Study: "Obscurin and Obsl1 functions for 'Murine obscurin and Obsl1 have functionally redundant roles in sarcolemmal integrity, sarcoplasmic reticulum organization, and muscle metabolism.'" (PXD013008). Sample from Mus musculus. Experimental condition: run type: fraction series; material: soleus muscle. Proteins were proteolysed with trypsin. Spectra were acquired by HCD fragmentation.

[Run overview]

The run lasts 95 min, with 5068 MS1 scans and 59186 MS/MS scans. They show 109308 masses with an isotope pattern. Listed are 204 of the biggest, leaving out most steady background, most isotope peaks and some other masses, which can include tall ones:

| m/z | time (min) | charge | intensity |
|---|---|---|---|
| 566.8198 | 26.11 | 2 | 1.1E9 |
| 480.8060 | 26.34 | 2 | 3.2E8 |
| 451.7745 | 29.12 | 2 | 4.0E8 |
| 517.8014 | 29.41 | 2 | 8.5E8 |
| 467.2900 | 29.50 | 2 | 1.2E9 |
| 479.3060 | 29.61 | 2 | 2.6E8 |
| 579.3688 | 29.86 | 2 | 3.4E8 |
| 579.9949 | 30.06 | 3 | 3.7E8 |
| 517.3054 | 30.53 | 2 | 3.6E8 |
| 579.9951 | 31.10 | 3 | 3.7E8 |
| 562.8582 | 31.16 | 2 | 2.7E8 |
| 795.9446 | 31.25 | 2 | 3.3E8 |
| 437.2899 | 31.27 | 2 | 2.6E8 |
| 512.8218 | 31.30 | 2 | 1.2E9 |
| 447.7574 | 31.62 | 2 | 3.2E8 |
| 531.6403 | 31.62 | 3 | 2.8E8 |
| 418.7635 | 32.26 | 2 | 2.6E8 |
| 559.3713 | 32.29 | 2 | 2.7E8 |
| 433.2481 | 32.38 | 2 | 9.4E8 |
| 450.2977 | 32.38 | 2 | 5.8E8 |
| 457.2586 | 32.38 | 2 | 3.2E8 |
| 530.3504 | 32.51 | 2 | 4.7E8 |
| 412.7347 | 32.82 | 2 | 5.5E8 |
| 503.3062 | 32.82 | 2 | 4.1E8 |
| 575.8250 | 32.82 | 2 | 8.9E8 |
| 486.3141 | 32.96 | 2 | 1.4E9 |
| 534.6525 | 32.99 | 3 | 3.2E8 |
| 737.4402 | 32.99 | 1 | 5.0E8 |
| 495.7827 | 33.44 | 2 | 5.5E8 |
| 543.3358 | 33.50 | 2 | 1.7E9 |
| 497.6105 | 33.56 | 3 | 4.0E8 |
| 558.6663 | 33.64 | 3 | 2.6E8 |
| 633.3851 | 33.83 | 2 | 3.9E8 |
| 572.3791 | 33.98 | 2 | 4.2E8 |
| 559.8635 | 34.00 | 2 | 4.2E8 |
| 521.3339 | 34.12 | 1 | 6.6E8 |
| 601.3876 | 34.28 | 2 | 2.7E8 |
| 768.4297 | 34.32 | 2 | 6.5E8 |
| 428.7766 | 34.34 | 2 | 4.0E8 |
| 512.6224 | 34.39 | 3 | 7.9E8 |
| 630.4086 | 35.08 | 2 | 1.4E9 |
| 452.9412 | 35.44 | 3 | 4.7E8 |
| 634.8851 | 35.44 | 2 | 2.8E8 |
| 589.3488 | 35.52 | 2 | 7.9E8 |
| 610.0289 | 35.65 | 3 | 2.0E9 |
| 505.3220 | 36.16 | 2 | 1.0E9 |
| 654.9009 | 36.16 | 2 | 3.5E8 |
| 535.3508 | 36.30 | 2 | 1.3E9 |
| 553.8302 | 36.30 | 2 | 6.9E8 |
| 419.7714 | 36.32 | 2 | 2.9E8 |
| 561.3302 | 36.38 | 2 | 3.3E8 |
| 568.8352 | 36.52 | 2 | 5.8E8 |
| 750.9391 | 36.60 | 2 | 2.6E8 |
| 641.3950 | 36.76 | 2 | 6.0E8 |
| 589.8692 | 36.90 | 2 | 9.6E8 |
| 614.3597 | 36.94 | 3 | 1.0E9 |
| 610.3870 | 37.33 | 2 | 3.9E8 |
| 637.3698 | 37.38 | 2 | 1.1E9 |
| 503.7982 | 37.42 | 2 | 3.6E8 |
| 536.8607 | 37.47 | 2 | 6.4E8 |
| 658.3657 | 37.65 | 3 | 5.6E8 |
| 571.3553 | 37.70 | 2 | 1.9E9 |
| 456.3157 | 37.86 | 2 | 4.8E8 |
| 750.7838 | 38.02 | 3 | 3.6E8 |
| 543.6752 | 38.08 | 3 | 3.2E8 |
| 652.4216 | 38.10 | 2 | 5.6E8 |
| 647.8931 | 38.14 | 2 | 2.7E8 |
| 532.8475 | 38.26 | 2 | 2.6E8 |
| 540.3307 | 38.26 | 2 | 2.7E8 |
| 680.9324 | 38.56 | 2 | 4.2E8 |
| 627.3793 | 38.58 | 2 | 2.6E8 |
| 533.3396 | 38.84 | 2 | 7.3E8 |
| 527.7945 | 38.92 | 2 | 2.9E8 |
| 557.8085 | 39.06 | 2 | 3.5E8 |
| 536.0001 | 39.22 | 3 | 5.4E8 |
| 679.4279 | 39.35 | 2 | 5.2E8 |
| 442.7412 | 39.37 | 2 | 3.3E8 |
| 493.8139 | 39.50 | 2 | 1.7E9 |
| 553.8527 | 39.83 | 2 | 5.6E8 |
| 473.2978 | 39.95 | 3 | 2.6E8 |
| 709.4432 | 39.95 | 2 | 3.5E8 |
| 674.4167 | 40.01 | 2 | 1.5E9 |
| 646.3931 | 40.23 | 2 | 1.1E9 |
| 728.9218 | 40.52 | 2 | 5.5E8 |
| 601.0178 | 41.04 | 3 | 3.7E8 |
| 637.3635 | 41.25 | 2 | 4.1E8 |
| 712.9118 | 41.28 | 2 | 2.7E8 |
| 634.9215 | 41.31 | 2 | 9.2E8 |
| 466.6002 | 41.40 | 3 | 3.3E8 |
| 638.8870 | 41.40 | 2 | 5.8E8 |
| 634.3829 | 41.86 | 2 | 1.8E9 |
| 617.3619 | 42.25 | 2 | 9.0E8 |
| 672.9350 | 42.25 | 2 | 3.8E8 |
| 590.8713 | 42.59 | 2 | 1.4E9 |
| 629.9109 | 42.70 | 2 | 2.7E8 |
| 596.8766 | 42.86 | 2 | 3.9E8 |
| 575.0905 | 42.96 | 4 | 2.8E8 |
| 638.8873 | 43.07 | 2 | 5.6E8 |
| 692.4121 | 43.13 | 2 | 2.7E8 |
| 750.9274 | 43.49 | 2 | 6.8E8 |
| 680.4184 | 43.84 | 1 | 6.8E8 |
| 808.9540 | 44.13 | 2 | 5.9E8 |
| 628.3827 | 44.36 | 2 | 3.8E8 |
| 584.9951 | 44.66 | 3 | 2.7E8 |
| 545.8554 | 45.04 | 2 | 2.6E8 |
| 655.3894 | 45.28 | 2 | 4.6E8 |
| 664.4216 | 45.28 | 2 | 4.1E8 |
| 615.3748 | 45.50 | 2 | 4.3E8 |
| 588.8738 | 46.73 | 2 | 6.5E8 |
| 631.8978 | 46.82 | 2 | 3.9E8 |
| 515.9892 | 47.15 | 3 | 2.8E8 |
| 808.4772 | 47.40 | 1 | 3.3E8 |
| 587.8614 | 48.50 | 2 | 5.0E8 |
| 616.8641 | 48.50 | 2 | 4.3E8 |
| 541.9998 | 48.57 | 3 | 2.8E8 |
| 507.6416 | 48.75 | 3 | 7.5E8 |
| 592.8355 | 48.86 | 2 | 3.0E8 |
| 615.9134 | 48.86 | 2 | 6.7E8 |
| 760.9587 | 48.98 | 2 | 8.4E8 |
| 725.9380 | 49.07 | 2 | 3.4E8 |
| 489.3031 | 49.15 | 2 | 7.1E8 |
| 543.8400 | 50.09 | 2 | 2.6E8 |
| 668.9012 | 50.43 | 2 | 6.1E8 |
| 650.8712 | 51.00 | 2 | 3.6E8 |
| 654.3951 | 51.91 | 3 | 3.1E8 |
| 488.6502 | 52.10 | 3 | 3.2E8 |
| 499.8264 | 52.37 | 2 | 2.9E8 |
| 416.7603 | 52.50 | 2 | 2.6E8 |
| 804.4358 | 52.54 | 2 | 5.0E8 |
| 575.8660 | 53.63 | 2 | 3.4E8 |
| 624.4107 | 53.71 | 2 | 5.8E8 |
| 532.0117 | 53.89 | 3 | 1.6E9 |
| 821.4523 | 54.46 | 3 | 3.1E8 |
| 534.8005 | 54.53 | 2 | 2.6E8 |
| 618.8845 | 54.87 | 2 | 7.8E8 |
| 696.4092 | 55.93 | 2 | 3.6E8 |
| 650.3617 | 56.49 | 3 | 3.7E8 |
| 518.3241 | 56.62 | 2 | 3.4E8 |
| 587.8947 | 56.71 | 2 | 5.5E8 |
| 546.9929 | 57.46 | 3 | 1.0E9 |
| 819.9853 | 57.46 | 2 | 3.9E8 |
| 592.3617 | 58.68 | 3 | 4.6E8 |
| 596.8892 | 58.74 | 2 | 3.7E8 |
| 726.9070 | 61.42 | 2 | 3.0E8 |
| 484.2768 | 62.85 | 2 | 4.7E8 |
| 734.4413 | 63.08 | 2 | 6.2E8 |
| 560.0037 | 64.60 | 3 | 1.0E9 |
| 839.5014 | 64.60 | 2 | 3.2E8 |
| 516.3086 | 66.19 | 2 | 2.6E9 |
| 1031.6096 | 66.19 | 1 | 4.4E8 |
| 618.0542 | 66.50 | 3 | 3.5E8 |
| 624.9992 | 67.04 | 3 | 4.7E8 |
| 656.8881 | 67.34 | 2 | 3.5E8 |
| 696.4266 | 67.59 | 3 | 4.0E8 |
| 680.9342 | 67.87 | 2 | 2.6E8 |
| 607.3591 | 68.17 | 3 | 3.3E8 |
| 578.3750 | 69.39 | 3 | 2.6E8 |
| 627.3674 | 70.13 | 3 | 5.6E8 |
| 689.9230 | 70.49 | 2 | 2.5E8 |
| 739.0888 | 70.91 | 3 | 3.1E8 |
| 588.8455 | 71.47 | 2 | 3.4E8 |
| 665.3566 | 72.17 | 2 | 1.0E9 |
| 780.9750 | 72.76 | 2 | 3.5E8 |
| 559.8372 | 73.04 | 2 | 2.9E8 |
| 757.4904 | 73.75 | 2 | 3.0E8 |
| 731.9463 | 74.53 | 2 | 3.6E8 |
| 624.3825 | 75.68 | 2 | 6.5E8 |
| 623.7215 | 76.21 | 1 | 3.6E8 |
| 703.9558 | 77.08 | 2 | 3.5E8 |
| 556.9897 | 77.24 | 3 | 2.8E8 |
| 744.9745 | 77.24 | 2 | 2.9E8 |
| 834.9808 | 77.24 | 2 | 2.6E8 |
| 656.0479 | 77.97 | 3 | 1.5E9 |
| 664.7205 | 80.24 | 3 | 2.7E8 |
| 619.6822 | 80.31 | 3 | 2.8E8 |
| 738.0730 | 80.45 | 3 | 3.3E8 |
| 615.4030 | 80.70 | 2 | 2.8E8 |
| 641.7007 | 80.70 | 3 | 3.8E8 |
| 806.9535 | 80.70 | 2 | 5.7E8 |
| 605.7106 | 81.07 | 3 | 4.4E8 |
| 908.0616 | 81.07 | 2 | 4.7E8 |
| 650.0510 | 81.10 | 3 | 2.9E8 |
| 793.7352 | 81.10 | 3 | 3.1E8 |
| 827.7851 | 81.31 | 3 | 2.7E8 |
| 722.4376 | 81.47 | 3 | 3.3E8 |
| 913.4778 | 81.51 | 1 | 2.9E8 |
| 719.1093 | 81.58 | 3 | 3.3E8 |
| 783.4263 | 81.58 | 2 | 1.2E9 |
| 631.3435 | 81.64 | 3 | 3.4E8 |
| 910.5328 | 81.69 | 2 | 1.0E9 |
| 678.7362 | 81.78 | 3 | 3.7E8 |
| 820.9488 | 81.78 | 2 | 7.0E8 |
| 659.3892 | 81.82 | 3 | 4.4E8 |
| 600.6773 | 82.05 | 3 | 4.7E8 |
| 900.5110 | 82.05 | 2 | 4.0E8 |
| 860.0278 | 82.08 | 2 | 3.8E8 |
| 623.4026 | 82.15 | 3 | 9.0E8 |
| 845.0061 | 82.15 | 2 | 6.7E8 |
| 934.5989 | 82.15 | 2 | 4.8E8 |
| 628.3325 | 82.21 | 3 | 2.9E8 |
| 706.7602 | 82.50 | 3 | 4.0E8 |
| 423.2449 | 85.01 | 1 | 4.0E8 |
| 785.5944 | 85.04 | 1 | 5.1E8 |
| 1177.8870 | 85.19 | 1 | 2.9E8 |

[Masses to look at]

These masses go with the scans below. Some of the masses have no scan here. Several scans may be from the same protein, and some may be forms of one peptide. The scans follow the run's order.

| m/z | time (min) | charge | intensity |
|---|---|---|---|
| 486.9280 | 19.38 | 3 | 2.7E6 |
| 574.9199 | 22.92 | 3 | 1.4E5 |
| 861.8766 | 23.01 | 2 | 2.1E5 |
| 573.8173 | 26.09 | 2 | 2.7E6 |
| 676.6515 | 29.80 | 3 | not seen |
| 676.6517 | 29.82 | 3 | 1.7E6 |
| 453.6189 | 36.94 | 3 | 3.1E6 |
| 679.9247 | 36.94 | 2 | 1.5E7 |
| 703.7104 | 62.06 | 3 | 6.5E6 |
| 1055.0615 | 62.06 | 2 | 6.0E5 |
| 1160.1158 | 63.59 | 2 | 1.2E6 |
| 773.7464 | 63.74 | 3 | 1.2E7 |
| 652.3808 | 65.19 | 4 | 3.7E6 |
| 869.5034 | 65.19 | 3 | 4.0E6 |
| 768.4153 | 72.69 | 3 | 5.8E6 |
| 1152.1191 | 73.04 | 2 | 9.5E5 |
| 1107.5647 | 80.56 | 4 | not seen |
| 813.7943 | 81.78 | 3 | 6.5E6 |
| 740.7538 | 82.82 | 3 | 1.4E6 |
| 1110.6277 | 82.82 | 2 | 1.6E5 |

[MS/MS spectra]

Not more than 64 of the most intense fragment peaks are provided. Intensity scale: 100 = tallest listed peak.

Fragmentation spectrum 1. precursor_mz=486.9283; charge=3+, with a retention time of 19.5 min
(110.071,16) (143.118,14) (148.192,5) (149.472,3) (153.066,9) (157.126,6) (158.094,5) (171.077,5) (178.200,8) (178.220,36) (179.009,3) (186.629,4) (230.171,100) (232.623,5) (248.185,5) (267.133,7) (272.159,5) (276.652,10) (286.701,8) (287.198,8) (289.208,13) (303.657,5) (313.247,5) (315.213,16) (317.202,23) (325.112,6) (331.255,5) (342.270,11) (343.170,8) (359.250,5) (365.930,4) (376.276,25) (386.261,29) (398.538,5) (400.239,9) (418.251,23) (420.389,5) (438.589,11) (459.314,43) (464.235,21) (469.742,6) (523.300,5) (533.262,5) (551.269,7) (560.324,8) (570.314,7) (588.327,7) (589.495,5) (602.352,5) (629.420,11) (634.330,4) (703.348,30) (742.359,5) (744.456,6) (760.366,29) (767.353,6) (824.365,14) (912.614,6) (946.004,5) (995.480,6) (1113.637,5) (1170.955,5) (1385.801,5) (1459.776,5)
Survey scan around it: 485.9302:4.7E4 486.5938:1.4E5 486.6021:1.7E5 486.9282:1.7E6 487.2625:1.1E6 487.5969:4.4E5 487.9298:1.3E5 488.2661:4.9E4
Sequence: [TMT6plex]-SM[Oxidation]STDALMK[TMT6plex] with an M+1 precursor (very low)
Protein: a variant or close relative of Citrate synthase, mitochondrial (Cs, Q9CZU6), if the peptide is right
Marked peaks: [(230.171, "intact tag"), (289.208, "a1"), (317.202, "b1"), (359.250, "y1-17"), (376.276, "y1"), (400.239, "b2-64"), (464.235, "b2"), (533.262, "b3-18"), (551.269, "b3"), (703.348, "b5-64"), (767.353, "b5")]

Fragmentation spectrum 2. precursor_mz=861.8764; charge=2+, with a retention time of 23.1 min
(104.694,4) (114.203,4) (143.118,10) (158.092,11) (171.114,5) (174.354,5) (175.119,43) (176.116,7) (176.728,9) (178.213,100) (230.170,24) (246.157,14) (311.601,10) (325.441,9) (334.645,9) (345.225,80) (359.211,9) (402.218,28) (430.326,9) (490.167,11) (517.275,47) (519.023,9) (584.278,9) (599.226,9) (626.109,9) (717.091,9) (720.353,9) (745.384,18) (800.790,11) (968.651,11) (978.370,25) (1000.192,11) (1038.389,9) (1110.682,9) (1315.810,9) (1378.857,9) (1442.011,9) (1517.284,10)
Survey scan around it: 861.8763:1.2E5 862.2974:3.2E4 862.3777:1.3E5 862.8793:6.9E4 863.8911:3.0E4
Sequence: [TMT6plex]-GDAC[Carbamidomethyl]DDDIDGDGIR (fairly high)
Protein: Cartilage oligomeric matrix protein (Comp, A2VCQ0)
Marked peaks: [(158.092, "y1-17"), (175.119, "y1"), (230.170, "intact tag"), (345.225, "y3"), (402.218, "b2"), (517.275, "y5"), (745.384, "y7"), (978.370, "b7")]

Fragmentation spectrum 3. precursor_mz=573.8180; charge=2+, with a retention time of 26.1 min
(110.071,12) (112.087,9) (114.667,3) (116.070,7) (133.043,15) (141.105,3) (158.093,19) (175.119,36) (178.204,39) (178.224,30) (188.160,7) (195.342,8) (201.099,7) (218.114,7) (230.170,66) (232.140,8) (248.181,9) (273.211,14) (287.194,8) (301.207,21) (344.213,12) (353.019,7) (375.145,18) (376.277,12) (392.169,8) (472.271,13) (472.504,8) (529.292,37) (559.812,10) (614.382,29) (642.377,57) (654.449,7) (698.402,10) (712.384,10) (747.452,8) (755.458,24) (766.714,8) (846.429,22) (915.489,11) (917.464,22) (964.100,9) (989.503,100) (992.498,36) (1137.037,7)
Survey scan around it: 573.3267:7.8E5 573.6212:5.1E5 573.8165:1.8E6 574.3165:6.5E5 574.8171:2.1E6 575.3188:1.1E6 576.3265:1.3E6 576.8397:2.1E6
Sequence: [TMT6plex]-AGNGLLC[Carbamidomethyl]GR (high)
Protein: Cartilage oligomeric matrix protein (Comp, A2VCQ0)
Marked peaks: [(112.087, "immonium R-17"), (133.043, "immonium C(cam)"), (158.093, "y1-17"), (175.119, "y1"), (230.170, "intact tag"), (232.140, "y2"), (273.211, "a1"), (301.207, "b1"), (375.145, "y3-17"), (392.169, "y3"), (472.271, "b3"), (529.292, "b4"), (614.382, "a5"), (642.377, "b5"), (755.458, "b6"), (846.429, "y8"), (915.489, "b7")]

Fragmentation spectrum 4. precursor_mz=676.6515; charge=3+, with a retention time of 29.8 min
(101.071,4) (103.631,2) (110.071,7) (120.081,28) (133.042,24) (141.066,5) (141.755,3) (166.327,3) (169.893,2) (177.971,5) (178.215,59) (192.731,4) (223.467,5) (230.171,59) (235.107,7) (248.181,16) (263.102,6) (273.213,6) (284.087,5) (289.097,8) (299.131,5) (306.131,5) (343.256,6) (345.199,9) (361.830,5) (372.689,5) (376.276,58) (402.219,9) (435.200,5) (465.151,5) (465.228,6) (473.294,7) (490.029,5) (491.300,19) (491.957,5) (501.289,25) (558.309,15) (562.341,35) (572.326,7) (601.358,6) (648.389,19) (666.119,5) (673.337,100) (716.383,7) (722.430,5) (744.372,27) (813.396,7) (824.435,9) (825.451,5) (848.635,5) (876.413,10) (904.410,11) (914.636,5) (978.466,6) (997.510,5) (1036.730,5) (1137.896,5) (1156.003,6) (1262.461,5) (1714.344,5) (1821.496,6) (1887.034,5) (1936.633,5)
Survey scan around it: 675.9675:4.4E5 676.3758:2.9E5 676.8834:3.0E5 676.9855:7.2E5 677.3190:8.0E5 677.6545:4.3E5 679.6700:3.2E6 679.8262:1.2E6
Sequence: [TMT6plex]-DGVGDAC[Carbamidomethyl]QGDFDADK[TMT6plex] (high)
Protein: Cartilage oligomeric matrix protein (Comp, A2VCQ0)
Marked peaks: [(101.071, "immonium Q"), (120.081, "immonium F"), (133.042, "immonium C(cam)"), (230.171, "intact tag"), (235.107, "internal DF-28"), (263.102, "internal DF"), (289.097, "internal C[Carbamidomethyl]Q"), (345.199, "b1"), (376.276, "y1"), (402.219, "b2"), (473.294, "a3"), (491.300, "y2"), (501.289, "b3"), (558.309, "b4"), (562.341, "y3"), (673.337, "b5"), (716.383, "a6"), (744.372, "b6"), (824.435, "y5"), (876.413, "a7"), (904.410, "b7"), (978.466, "y7-18")]

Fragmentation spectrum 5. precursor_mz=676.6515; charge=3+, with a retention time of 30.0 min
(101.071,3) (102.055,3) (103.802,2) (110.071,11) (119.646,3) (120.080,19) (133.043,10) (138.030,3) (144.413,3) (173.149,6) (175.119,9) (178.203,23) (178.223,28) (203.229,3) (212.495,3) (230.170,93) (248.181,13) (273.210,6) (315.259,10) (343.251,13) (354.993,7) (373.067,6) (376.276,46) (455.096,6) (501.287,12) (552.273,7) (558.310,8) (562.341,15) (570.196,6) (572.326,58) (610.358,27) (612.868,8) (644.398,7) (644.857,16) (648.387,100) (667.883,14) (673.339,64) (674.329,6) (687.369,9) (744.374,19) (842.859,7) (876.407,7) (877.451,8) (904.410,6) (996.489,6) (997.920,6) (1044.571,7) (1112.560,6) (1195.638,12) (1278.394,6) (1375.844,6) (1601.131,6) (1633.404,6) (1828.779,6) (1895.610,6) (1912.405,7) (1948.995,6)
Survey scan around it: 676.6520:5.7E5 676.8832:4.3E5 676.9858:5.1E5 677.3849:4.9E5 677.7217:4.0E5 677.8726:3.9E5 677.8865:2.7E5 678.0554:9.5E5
The same precursor as scan 4 and at about the same time. The peaks in common include scan 4's b3, b4, b5, b6, b7, y1 and y3.
Sequence: [TMT6plex]-DGVGDAC[Carbamidomethyl]QGDFDADK[TMT6plex] (high)
Protein: Cartilage oligomeric matrix protein (Comp, A2VCQ0)
Marked peaks: [(101.071, "immonium Q"), (120.080, "immonium F"), (133.043, "immonium C(cam)"), (230.170, "intact tag"), (376.276, "y1"), (501.287, "b3"), (558.310, "b4"), (562.341, "y3"), (673.339, "b5"), (744.374, "b6"), (876.407, "a7"), (904.410, "b7"), (996.489, "y7")]

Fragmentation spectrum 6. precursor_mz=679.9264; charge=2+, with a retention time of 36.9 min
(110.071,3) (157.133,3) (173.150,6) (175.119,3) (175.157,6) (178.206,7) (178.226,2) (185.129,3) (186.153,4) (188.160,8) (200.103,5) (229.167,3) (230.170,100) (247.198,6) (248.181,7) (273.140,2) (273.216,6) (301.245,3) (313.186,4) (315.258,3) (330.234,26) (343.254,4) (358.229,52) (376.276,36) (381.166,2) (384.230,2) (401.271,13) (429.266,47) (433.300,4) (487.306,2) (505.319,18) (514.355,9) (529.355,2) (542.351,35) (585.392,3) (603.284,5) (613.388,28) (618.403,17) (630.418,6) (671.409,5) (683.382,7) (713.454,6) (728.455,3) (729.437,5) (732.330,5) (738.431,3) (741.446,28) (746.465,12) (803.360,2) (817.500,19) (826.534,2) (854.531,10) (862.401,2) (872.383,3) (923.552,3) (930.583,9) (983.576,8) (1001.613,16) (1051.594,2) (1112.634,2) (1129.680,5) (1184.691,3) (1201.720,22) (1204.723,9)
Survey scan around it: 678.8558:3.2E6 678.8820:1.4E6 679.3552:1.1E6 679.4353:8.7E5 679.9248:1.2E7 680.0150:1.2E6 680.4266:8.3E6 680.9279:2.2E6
Sequence: [TMT6plex]-QALAQLEK[TMT6plex] (high)
Protein: Isoform 2 of Voltage-dependent L-type calcium channel subunit beta-1 (Cacnb1, Q8R3Z5-2) (or a close relative)
Marked peaks: [(157.133, "internal AL-28"), (185.129, "internal AL"), (200.103, "internal AQ"), (230.170, "intact tag"), (313.186, "internal LAQ"), (330.234, "a1"), (358.229, "b1"), (376.276, "y1"), (401.271, "a2"), (429.266, "b2"), (487.306, "y2-18"), (505.319, "y2"), (514.355, "a3"), (542.351, "b3"), (585.392, "a4"), (613.388, "b4"), (618.403, "y3"), (671.409, "precursor-17(2+)"), (713.454, "a5"), (728.455, "y4-18"), (729.437, "y4-17"), (741.446, "b5"), (746.465, "y4"), (817.500, "y5"), (826.534, "a6"), (854.531, "b6"), (930.583, "y6"), (983.576, "b7"), (1001.613, "y7")]

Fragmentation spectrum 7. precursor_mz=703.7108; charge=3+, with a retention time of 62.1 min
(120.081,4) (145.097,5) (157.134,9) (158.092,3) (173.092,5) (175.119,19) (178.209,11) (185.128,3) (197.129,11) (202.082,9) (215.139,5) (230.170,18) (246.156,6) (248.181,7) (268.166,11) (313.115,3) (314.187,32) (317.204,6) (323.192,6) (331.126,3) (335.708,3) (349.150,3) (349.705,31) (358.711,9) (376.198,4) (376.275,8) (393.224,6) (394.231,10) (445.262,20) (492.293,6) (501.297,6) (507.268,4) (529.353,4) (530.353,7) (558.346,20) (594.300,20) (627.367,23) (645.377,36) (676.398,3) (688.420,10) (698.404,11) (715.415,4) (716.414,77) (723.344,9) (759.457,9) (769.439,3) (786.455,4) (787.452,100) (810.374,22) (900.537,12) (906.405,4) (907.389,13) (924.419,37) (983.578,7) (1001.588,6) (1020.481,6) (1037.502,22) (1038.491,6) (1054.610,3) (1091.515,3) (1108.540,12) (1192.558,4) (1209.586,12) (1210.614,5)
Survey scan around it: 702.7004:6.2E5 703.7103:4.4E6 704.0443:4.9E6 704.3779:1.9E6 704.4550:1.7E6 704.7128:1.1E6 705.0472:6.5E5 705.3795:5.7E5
Sequence: [TMT6plex]-SQLSAAITALNSESNFAR (high)
Protein: Citrate synthase, mitochondrial (Cs, Q9CZU6)
Marked peaks: [(120.081, "immonium F"), (145.097, "internal TA-28"), (157.134, "internal AI-28"), (158.092, "y1-17"), (173.092, "internal TA"), (175.119, "y1"), (185.128, "internal AI"), (197.129, "internal IT-18"), (202.082, "internal NS"), (215.139, "internal IT"), (230.170, "intact tag"), (246.156, "y2"), (313.115, "internal NSE-18"), (317.204, "b1"), (331.126, "internal NSE"), (349.150, "internal SNF"), (376.198, "y3-17"), (393.224, "y3"), (445.262, "b2"), (507.268, "y4"), (530.353, "a3"), (558.346, "b3"), (594.300, "y5"), (627.367, "b4-18"), (645.377, "b4"), (688.420, "a5"), (698.404, "b5-18"), (716.414, "b5"), (723.344, "y6"), (759.457, "a6"), (769.439, "b6-18"), (787.452, "b6"), (810.374, "y7"), (900.537, "b7"), (906.405, "y8-18"), (907.389, "y8-17"), (924.419, "y8"), (983.578, "b8-18"), (1001.588, "b8"), (1020.481, "y9-17"), (1037.502, "y9"), (1054.610, "b9-18"), (1091.515, "y10-17"), (1108.540, "y10"), (1192.558, "y11-17"), (1209.586, "y11")]

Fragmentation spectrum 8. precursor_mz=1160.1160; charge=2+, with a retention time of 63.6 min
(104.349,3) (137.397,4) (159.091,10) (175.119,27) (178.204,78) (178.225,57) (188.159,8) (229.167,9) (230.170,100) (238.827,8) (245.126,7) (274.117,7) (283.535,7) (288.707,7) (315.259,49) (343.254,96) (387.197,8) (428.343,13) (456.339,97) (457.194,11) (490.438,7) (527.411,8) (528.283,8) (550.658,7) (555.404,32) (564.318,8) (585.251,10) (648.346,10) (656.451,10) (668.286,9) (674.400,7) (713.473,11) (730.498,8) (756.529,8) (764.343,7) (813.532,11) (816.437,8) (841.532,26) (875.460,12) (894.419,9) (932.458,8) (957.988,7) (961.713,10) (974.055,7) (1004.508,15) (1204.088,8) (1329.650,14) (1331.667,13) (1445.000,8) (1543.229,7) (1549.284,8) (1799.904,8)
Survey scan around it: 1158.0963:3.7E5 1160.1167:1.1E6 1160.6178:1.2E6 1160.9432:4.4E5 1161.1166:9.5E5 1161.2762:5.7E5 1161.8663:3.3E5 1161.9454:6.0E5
Sequence: [TMT6plex]-LLVTGQM[Oxidation]PTEEQVSWLSR (high)
Protein: Citrate synthase, mitochondrial (Cs, Q9CZU6)
Marked peaks: [(159.091, "immonium W"), (175.119, "y1"), (230.170, "intact tag"), (245.126, "y2-17"), (274.117, "internal SW"), (315.259, "a1"), (343.254, "b1"), (428.343, "a2"), (456.339, "b2"), (457.194, "internal PTEE"), (527.411, "a3"), (555.404, "b3"), (585.251, "internal PTEEQ"), (648.346, "y5"), (656.451, "b4"), (713.473, "b5"), (841.532, "b6"), (875.460, "y7"), (932.458, "y16(2+)"), (1004.508, "y8"), (1331.667, "y11")]

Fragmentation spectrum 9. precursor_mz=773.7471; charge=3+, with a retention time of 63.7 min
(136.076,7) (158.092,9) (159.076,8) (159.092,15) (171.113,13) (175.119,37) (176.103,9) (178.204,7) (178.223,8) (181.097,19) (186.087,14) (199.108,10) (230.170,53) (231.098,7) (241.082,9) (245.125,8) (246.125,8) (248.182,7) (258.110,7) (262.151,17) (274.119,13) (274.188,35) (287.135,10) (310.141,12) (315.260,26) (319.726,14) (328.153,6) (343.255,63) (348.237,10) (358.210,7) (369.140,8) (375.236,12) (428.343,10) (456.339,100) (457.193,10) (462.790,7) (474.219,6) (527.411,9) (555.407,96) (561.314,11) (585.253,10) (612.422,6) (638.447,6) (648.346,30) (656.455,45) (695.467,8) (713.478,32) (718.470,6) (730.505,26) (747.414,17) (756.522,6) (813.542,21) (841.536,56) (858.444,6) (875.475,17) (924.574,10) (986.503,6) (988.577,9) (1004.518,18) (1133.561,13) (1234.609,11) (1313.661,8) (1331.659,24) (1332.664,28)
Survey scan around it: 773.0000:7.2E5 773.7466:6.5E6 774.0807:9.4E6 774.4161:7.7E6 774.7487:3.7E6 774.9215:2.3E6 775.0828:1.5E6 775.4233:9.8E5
Same neutral mass as scan 8, at another charge and at about the same time. Recurring here: scan 8's b4, b5, b6, y1, y5, y7, y8 and y11.
Sequence: [TMT6plex]-LLVTGQM[Oxidation]PTEEQVSWLSR (high)
Protein: Citrate synthase, mitochondrial (Cs, Q9CZU6)
Marked peaks: [(158.092, "y1-17"), (159.076, "internal TG"), (159.092, "immonium W"), (171.113, "internal PT-28"), (175.119, "y1"), (181.097, "internal PT-18"), (186.087, "internal GQ"), (199.108, "internal PT"), (230.170, "intact tag"), (231.098, "internal TE"), (245.125, "y2-17"), (246.125, "internal SW-28"), (258.110, "internal EQ"), (262.151, "y2"), (274.119, "internal SW"), (287.135, "internal TGQ"), (310.141, "internal PTE-18"), (315.260, "a1"), (328.153, "internal PTE"), (343.255, "b1"), (358.210, "y3-17"), (375.236, "y3"), (428.343, "a2"), (456.339, "b2"), (457.193, "internal PTEE"), (527.411, "a3"), (555.407, "b3"), (561.314, "y4"), (585.253, "internal PTEEQ"), (638.447, "b4-18"), (648.346, "y5"), (656.455, "b4"), (695.467, "b5-18"), (713.478, "b5"), (747.414, "y6"), (813.542, "a6"), (841.536, "b6"), (858.444, "y7-17"), (875.475, "y7"), (924.574, "b7-64"), (986.503, "y8-18"), (988.577, "b7"), (1004.518, "y8"), (1133.561, "y9"), (1234.609, "y10"), (1313.661, "y11-18"), (1331.659, "y11"), (1332.664, "y11 M+1")]

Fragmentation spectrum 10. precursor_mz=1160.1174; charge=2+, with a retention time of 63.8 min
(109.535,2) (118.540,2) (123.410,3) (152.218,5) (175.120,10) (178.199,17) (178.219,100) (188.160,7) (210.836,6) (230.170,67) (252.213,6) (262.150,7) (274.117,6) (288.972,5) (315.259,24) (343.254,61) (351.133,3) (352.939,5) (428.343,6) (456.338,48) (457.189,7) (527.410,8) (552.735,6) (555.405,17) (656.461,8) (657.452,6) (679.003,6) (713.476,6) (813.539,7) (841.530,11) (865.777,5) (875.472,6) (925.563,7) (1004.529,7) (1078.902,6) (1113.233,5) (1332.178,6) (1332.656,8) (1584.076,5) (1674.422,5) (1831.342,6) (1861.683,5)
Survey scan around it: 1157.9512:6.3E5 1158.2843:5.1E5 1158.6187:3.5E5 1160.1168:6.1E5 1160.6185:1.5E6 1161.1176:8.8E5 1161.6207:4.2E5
Same neutral mass as scan 9, in a different charge state and at about the same time. The peaks in common include that scan's b3, b4, b5, b6, y1, y2, y7 and y8.
Sequence: [TMT6plex]-LLVTGQM[Oxidation]PTEEQVSWLSR (high)
Protein: Citrate synthase, mitochondrial (Cs, Q9CZU6)
Marked peaks: [(175.120, "y1"), (230.170, "intact tag"), (262.150, "y2"), (274.117, "internal SW"), (315.259, "a1"), (343.254, "b1"), (428.343, "a2"), (456.338, "b2"), (457.189, "internal PTEE"), (527.410, "a3"), (555.405, "b3"), (656.461, "b4"), (713.476, "b5"), (813.539, "a6"), (841.530, "b6"), (875.472, "y7"), (1004.529, "y8")]

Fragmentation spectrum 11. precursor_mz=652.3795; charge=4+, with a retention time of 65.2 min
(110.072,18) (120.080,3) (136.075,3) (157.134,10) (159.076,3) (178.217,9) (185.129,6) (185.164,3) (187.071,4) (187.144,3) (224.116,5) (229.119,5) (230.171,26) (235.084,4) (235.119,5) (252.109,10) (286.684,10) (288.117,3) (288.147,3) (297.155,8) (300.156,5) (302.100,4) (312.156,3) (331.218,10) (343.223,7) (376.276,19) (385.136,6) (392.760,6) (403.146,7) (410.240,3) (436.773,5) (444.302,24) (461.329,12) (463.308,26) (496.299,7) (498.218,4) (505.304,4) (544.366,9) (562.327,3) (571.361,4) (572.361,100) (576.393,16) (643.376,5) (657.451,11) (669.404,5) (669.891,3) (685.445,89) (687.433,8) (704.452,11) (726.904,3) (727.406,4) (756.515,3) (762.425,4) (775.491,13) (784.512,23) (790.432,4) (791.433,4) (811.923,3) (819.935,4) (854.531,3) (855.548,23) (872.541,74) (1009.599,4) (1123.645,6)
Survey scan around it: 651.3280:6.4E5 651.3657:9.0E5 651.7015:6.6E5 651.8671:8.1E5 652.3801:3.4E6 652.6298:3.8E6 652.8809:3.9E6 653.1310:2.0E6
Sequence: [TMT6plex]-TLQLVALDADTINHPAQLSK[TMT6plex] (high)
Protein: Isoform 2 of Voltage-dependent L-type calcium channel subunit beta-1 (Cacnb1, Q8R3Z5-2) (or a close relative)
Marked peaks: [(110.072, "immonium H"), (157.134, "internal AL-28"), (159.076, "internal DA-28"), (185.129, "internal AL"), (187.071, "internal DA"), (224.116, "internal NH-28"), (229.119, "internal LD"), (230.171, "intact tag"), (235.119, "internal HP"), (252.109, "internal NH"), (288.117, "internal ADT"), (297.155, "internal PAQ"), (300.156, "internal ALD"), (302.100, "internal DAD"), (331.218, "b1"), (376.276, "y1"), (403.146, "internal DADT"), (410.240, "internal PAQL"), (436.773, "y6(2+)"), (444.302, "b2"), (463.308, "y2"), (496.299, "y7-18(2+)"), (505.304, "y7(2+)"), (544.366, "a3"), (562.327, "y8(2+)"), (572.361, "b3"), (576.393, "y3"), (657.451, "a4"), (685.445, "b4"), (704.452, "y4"), (726.904, "y11(2+)"), (727.406, "y11(2+) M+1"), (756.515, "a5"), (762.425, "y12(2+)"), (775.491, "y5"), (784.512, "b5"), (819.935, "y13(2+)"), (854.531, "y6-18"), (855.548, "b6"), (872.541, "y6"), (1009.599, "y7"), (1123.645, "y8")]

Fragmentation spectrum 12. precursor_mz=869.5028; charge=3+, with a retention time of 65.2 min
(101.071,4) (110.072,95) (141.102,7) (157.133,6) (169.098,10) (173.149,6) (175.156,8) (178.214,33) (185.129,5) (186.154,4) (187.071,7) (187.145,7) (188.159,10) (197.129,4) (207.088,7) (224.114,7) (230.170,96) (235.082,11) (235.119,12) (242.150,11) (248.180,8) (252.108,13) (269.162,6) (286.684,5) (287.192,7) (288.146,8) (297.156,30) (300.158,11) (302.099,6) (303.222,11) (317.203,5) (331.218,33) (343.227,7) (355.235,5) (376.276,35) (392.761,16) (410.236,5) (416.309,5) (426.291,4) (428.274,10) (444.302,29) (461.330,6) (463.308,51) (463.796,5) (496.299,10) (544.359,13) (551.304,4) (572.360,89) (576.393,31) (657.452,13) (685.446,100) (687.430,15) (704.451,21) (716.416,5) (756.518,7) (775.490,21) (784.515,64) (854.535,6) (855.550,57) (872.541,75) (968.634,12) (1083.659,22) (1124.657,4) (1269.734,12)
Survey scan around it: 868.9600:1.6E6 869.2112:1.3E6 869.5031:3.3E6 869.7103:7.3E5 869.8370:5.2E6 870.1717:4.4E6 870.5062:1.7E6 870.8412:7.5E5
Same neutral mass as scan 11, in a different charge state and at about the same time. The peaks in common include that scan's b5, b6, y1, y2, y3, y4, y5 and y6.
Sequence: [TMT6plex]-TLQLVALDADTINHPAQLSK[TMT6plex] (high)
Protein: Isoform 2 of Voltage-dependent L-type calcium channel subunit beta-1 (Cacnb1, Q8R3Z5-2) (or a close relative)
Marked peaks: [(101.071, "immonium Q"), (110.072, "immonium H"), (141.102, "internal PA-28"), (157.133, "internal AL-28"), (169.098, "internal PA"), (185.129, "internal AL"), (187.071, "internal DA"), (224.114, "internal NH-28"), (230.170, "intact tag"), (235.119, "internal HP"), (242.150, "internal LQ"), (252.108, "internal NH"), (297.156, "internal PAQ"), (300.158, "internal ALD"), (302.099, "internal DAD"), (303.222, "a1"), (331.218, "b1"), (355.235, "internal LQL"), (376.276, "y1"), (416.309, "a2"), (426.291, "b2-18"), (444.302, "b2"), (463.308, "y2"), (496.299, "y7-18(2+)"), (572.360, "b3"), (576.393, "y3"), (657.452, "a4"), (685.446, "b4"), (687.430, "y4-17"), (704.451, "y4"), (756.518, "a5"), (775.490, "y5"), (784.515, "b5"), (854.535, "y6-18"), (855.550, "b6"), (872.541, "y6"), (968.634, "b7"), (1083.659, "b8"), (1269.734, "b10")]

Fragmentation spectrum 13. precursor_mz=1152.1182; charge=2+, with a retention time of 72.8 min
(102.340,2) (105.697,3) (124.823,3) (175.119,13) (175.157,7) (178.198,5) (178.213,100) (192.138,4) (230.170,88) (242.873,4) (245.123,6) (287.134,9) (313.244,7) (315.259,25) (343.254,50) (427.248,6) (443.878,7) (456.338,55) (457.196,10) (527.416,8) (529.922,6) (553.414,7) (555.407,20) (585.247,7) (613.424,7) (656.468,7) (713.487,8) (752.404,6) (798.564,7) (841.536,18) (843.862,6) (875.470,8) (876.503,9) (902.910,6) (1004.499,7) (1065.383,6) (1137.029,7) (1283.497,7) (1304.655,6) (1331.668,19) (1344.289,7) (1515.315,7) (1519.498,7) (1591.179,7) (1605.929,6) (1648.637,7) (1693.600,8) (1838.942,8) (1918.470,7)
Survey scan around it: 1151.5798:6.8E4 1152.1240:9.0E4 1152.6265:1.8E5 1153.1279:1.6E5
Relative to scan 8, the neutral mass is about 16.00 Da lighter. The peaks in common include that scan's b1, b2, b3, b6, y1, y7 and y11.
Sequence: [TMT6plex]-LLVTGQMPTEEQVSWLSR (high)
Protein: Citrate synthase, mitochondrial (Cs, Q9CZU6)
Marked peaks: [(175.119, "y1"), (230.170, "intact tag"), (245.123, "y2-17"), (287.134, "internal TGQ"), (315.259, "a1"), (343.254, "b1"), (456.338, "b2"), (457.196, "internal PTEE"), (527.416, "a3"), (555.407, "b3"), (585.247, "internal PTEEQ"), (841.536, "b6"), (875.470, "y7"), (1331.668, "y11")]

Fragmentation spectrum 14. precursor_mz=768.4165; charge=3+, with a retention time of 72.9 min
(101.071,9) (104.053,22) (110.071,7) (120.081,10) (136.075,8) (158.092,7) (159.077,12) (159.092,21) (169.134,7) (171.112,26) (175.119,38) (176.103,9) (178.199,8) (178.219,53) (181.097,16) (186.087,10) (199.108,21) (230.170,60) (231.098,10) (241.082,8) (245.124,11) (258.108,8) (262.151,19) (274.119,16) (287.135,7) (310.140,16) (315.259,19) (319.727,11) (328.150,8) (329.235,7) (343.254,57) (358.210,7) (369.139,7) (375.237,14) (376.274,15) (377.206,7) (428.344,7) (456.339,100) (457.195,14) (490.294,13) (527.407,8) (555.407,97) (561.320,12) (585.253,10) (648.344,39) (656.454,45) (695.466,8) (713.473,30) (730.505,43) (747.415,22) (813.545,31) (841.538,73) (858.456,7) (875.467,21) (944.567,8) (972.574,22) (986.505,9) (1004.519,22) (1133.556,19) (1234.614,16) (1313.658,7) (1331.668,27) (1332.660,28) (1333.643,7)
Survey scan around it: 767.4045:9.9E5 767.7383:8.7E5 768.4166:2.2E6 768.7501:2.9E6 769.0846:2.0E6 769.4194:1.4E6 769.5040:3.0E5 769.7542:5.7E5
The same neutral mass as scan 13, in a different charge state and at about the same time. The peaks in common include scan 13's b1, b2, b3, b6, y1, y7 and y11.
Sequence: [TMT6plex]-LLVTGQMPTEEQVSWLSR (high)
Protein: Citrate synthase, mitochondrial (Cs, Q9CZU6)
Marked peaks: [(101.071, "immonium Q"), (104.053, "immonium M"), (158.092, "y1-17"), (159.077, "internal TG"), (159.092, "immonium W"), (171.112, "internal PT-28"), (175.119, "y1"), (181.097, "internal PT-18"), (186.087, "internal GQ"), (199.108, "internal PT"), (230.170, "intact tag"), (231.098, "internal TE"), (245.124, "y2-17"), (258.108, "internal EQ"), (262.151, "y2"), (274.119, "internal SW"), (287.135, "internal TGQ"), (310.140, "internal PTE-18"), (315.259, "a1"), (328.150, "internal PTE"), (343.254, "b1"), (358.210, "y3-17"), (375.237, "y3"), (428.344, "a2"), (456.339, "b2"), (457.195, "internal PTEE"), (527.407, "a3"), (555.407, "b3"), (561.320, "y4"), (585.253, "internal PTEEQ"), (648.344, "y5"), (656.454, "b4"), (695.466, "b5-18"), (713.473, "b5"), (747.415, "y6"), (813.545, "a6"), (841.538, "b6"), (858.456, "y7-17"), (875.467, "y7"), (972.574, "b7"), (986.505, "y8-18"), (1004.519, "y8"), (1133.556, "y9"), (1234.614, "y10"), (1313.658, "y11-18"), (1331.668, "y11"), (1332.660, "y11 M+1")]

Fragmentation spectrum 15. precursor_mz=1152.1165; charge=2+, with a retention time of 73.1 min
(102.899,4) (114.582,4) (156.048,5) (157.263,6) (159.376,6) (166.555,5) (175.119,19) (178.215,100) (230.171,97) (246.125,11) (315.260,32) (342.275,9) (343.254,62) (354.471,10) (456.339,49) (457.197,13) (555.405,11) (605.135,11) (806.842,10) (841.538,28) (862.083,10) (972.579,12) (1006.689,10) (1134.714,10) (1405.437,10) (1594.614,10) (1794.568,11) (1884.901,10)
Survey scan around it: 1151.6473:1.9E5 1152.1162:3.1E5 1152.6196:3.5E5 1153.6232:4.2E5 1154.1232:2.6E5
The same precursor as scan 13 and at about the same time. Recurring here: that scan's b1, b2, b3, b6 and y1.
Sequence: [TMT6plex]-LLVTGQMPTEEQVSWLSR (fairly high)
Protein: Citrate synthase, mitochondrial (Cs, Q9CZU6)
Marked peaks: [(175.119, "y1"), (230.171, "intact tag"), (315.260, "a1"), (343.254, "b1"), (456.339, "b2"), (555.405, "b3"), (841.538, "b6"), (972.579, "b7")]

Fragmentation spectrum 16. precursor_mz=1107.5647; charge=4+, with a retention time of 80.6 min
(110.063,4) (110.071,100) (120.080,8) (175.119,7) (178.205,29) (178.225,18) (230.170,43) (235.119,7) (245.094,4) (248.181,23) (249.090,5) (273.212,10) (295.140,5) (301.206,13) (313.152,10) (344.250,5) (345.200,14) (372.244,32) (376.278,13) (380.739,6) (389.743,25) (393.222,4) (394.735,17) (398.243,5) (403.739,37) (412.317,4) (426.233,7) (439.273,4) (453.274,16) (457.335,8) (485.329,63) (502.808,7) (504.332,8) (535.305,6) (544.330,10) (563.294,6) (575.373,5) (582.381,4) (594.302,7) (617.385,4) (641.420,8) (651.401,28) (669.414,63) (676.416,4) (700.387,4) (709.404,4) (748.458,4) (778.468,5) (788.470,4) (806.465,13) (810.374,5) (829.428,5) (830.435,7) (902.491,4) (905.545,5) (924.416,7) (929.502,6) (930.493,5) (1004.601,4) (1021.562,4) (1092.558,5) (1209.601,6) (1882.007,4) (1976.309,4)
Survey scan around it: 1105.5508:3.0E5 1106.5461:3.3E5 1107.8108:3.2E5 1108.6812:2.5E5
Compared with scan 7, this peptide measures about 2318.12 Da heavier. Recurring here: scan 7's y1, y3, y5, y7 and y8.
Sequence: [TMT6plex]-AALPSHVVTM[Oxidation]LDNFPTNLHPM[Oxidation]SQLSAAITALNSESNFAR (fairly high)
Protein: Citrate synthase, mitochondrial (Cs, Q9CZU6)
Marked peaks: [(110.071, "immonium H"), (120.080, "immonium F"), (175.119, "y1"), (230.170, "intact tag"), (235.119, "internal HP"), (245.094, "internal PM[Oxidation]"), (249.090, "internal TM[Oxidation]"), (273.212, "a1"), (295.140, "internal PTN-18"), (301.206, "b1"), (313.152, "internal PTN"), (344.250, "a2"), (372.244, "b2"), (393.222, "y3"), (394.735, "b6-18(2+)"), (403.739, "b6(2+)"), (426.233, "internal PTNL"), (453.274, "b7(2+)"), (457.335, "a3"), (485.329, "b3"), (502.808, "b8(2+)"), (544.330, "b9-18(2+)"), (563.294, "internal PTNLH"), (582.381, "b4"), (594.302, "y5"), (641.420, "a5"), (651.401, "b5-18"), (669.414, "b5"), (788.470, "b6-18"), (806.465, "b6"), (810.374, "y7"), (905.545, "b7"), (924.416, "y8"), (1004.601, "b8")]
Likely also present: [TMT6plex]-DINQEVYNFLATAGAK[TMT6plex] (2+), giving y1 376.278, y3 504.332, y4 575.373, y5 676.416, b4 700.387, b5 829.428

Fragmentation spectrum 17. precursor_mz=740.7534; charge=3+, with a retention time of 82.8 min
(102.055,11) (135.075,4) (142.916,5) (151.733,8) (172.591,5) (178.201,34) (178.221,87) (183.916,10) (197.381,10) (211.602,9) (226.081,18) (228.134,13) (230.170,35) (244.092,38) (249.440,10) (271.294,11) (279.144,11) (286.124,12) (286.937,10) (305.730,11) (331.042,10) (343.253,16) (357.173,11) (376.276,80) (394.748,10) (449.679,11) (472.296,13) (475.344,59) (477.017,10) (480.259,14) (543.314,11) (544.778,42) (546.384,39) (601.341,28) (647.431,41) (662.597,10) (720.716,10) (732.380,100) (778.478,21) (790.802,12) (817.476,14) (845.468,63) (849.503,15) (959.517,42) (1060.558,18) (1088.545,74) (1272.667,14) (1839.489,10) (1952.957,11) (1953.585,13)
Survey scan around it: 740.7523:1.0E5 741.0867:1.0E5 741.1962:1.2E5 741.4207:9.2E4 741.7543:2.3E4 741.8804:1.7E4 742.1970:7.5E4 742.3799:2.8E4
Sequence: [TMT6plex]-LEEMINELAVAMTAVK[TMT6plex] (high)
Protein: Transmembrane emp24 domain-containing protein 2 (Tmed2, Q9R0Q3)
Marked peaks: [(102.055, "immonium E"), (226.081, "internal NE-18"), (228.134, "internal IN"), (230.170, "intact tag"), (244.092, "internal NE"), (343.253, "b1"), (376.276, "y1"), (472.296, "b2"), (475.344, "y2"), (546.384, "y3"), (601.341, "b3"), (647.431, "y4"), (732.380, "b4"), (778.478, "y5"), (845.468, "b5"), (849.503, "y6"), (959.517, "b6"), (1060.558, "a7"), (1088.545, "b7"), (1272.667, "b9")]

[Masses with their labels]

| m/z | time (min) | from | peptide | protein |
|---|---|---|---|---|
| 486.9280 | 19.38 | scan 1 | [TMT6plex]-SM[Oxidation]STDALMK[TMT6plex] with an M+1 precursor (only a guess) | a variant or close relative of Cs, if the peptide is right |
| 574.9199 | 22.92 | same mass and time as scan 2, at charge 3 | [TMT6plex]-GDAC[Carbamidomethyl]DDDIDGDGIR | Comp |
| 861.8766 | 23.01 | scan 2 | [TMT6plex]-GDAC[Carbamidomethyl]DDDIDGDGIR | Comp |
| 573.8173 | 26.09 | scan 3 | [TMT6plex]-AGNGLLC[Carbamidomethyl]GR | Comp |
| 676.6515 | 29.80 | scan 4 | [TMT6plex]-DGVGDAC[Carbamidomethyl]QGDFDADK[TMT6plex] | Comp |
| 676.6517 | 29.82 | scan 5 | [TMT6plex]-DGVGDAC[Carbamidomethyl]QGDFDADK[TMT6plex] | Comp |
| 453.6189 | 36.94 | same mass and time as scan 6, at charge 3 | [TMT6plex]-QALAQLEK[TMT6plex] | Cacnb1 (or a close relative) |
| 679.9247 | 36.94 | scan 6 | [TMT6plex]-QALAQLEK[TMT6plex] | Cacnb1 (or a close relative) |
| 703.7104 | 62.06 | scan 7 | [TMT6plex]-SQLSAAITALNSESNFAR | Cs |
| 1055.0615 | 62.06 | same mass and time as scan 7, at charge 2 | [TMT6plex]-SQLSAAITALNSESNFAR | Cs |
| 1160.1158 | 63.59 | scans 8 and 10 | [TMT6plex]-LLVTGQM[Oxidation]PTEEQVSWLSR | Cs |
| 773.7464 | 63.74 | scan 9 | [TMT6plex]-LLVTGQM[Oxidation]PTEEQVSWLSR | Cs |
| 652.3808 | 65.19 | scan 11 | [TMT6plex]-TLQLVALDADTINHPAQLSK[TMT6plex] | Cacnb1 (or a close relative) |
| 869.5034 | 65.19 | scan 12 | [TMT6plex]-TLQLVALDADTINHPAQLSK[TMT6plex] | Cacnb1 (or a close relative) |
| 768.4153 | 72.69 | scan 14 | [TMT6plex]-LLVTGQMPTEEQVSWLSR | Cs |
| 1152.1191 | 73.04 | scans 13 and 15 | [TMT6plex]-LLVTGQMPTEEQVSWLSR | Cs |
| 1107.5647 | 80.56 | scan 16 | [TMT6plex]-AALPSHVVTM[Oxidation]LDNFPTNLHPM[Oxidation]SQLSAAITALNSESNFAR | Cs |
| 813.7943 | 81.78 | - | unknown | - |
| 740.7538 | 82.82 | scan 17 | [TMT6plex]-LEEMINELAVAMTAVK[TMT6plex] | Tmed2 |
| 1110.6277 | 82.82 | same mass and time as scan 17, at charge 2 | [TMT6plex]-LEEMINELAVAMTAVK[TMT6plex] | Tmed2 |

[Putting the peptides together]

- Scans 2, 3, 4 and 5: 3 peptides of Cartilage oligomeric matrix protein (Comp, A2VCQ0). These scans cover residues 262-270, 370-383 and 500-514 of its 759 residues.
- Scans 6, 11 and 12: 2 peptides of Isoform 2 of Voltage-dependent L-type calcium channel subunit beta-1 (Cacnb1, Q8R3Z5-2). These scans cover residues 88-95 and 360-379 of its 677 residues. Each could also come from a close relative.
- Scans 7, 8, 9, 10, 13, 14, 15 and 16: 3 peptides of Citrate synthase, mitochondrial (Cs, Q9CZU6). These scans cover residues 122-139 and 145-183 of its 464 residues. Scan 1 may belong here too.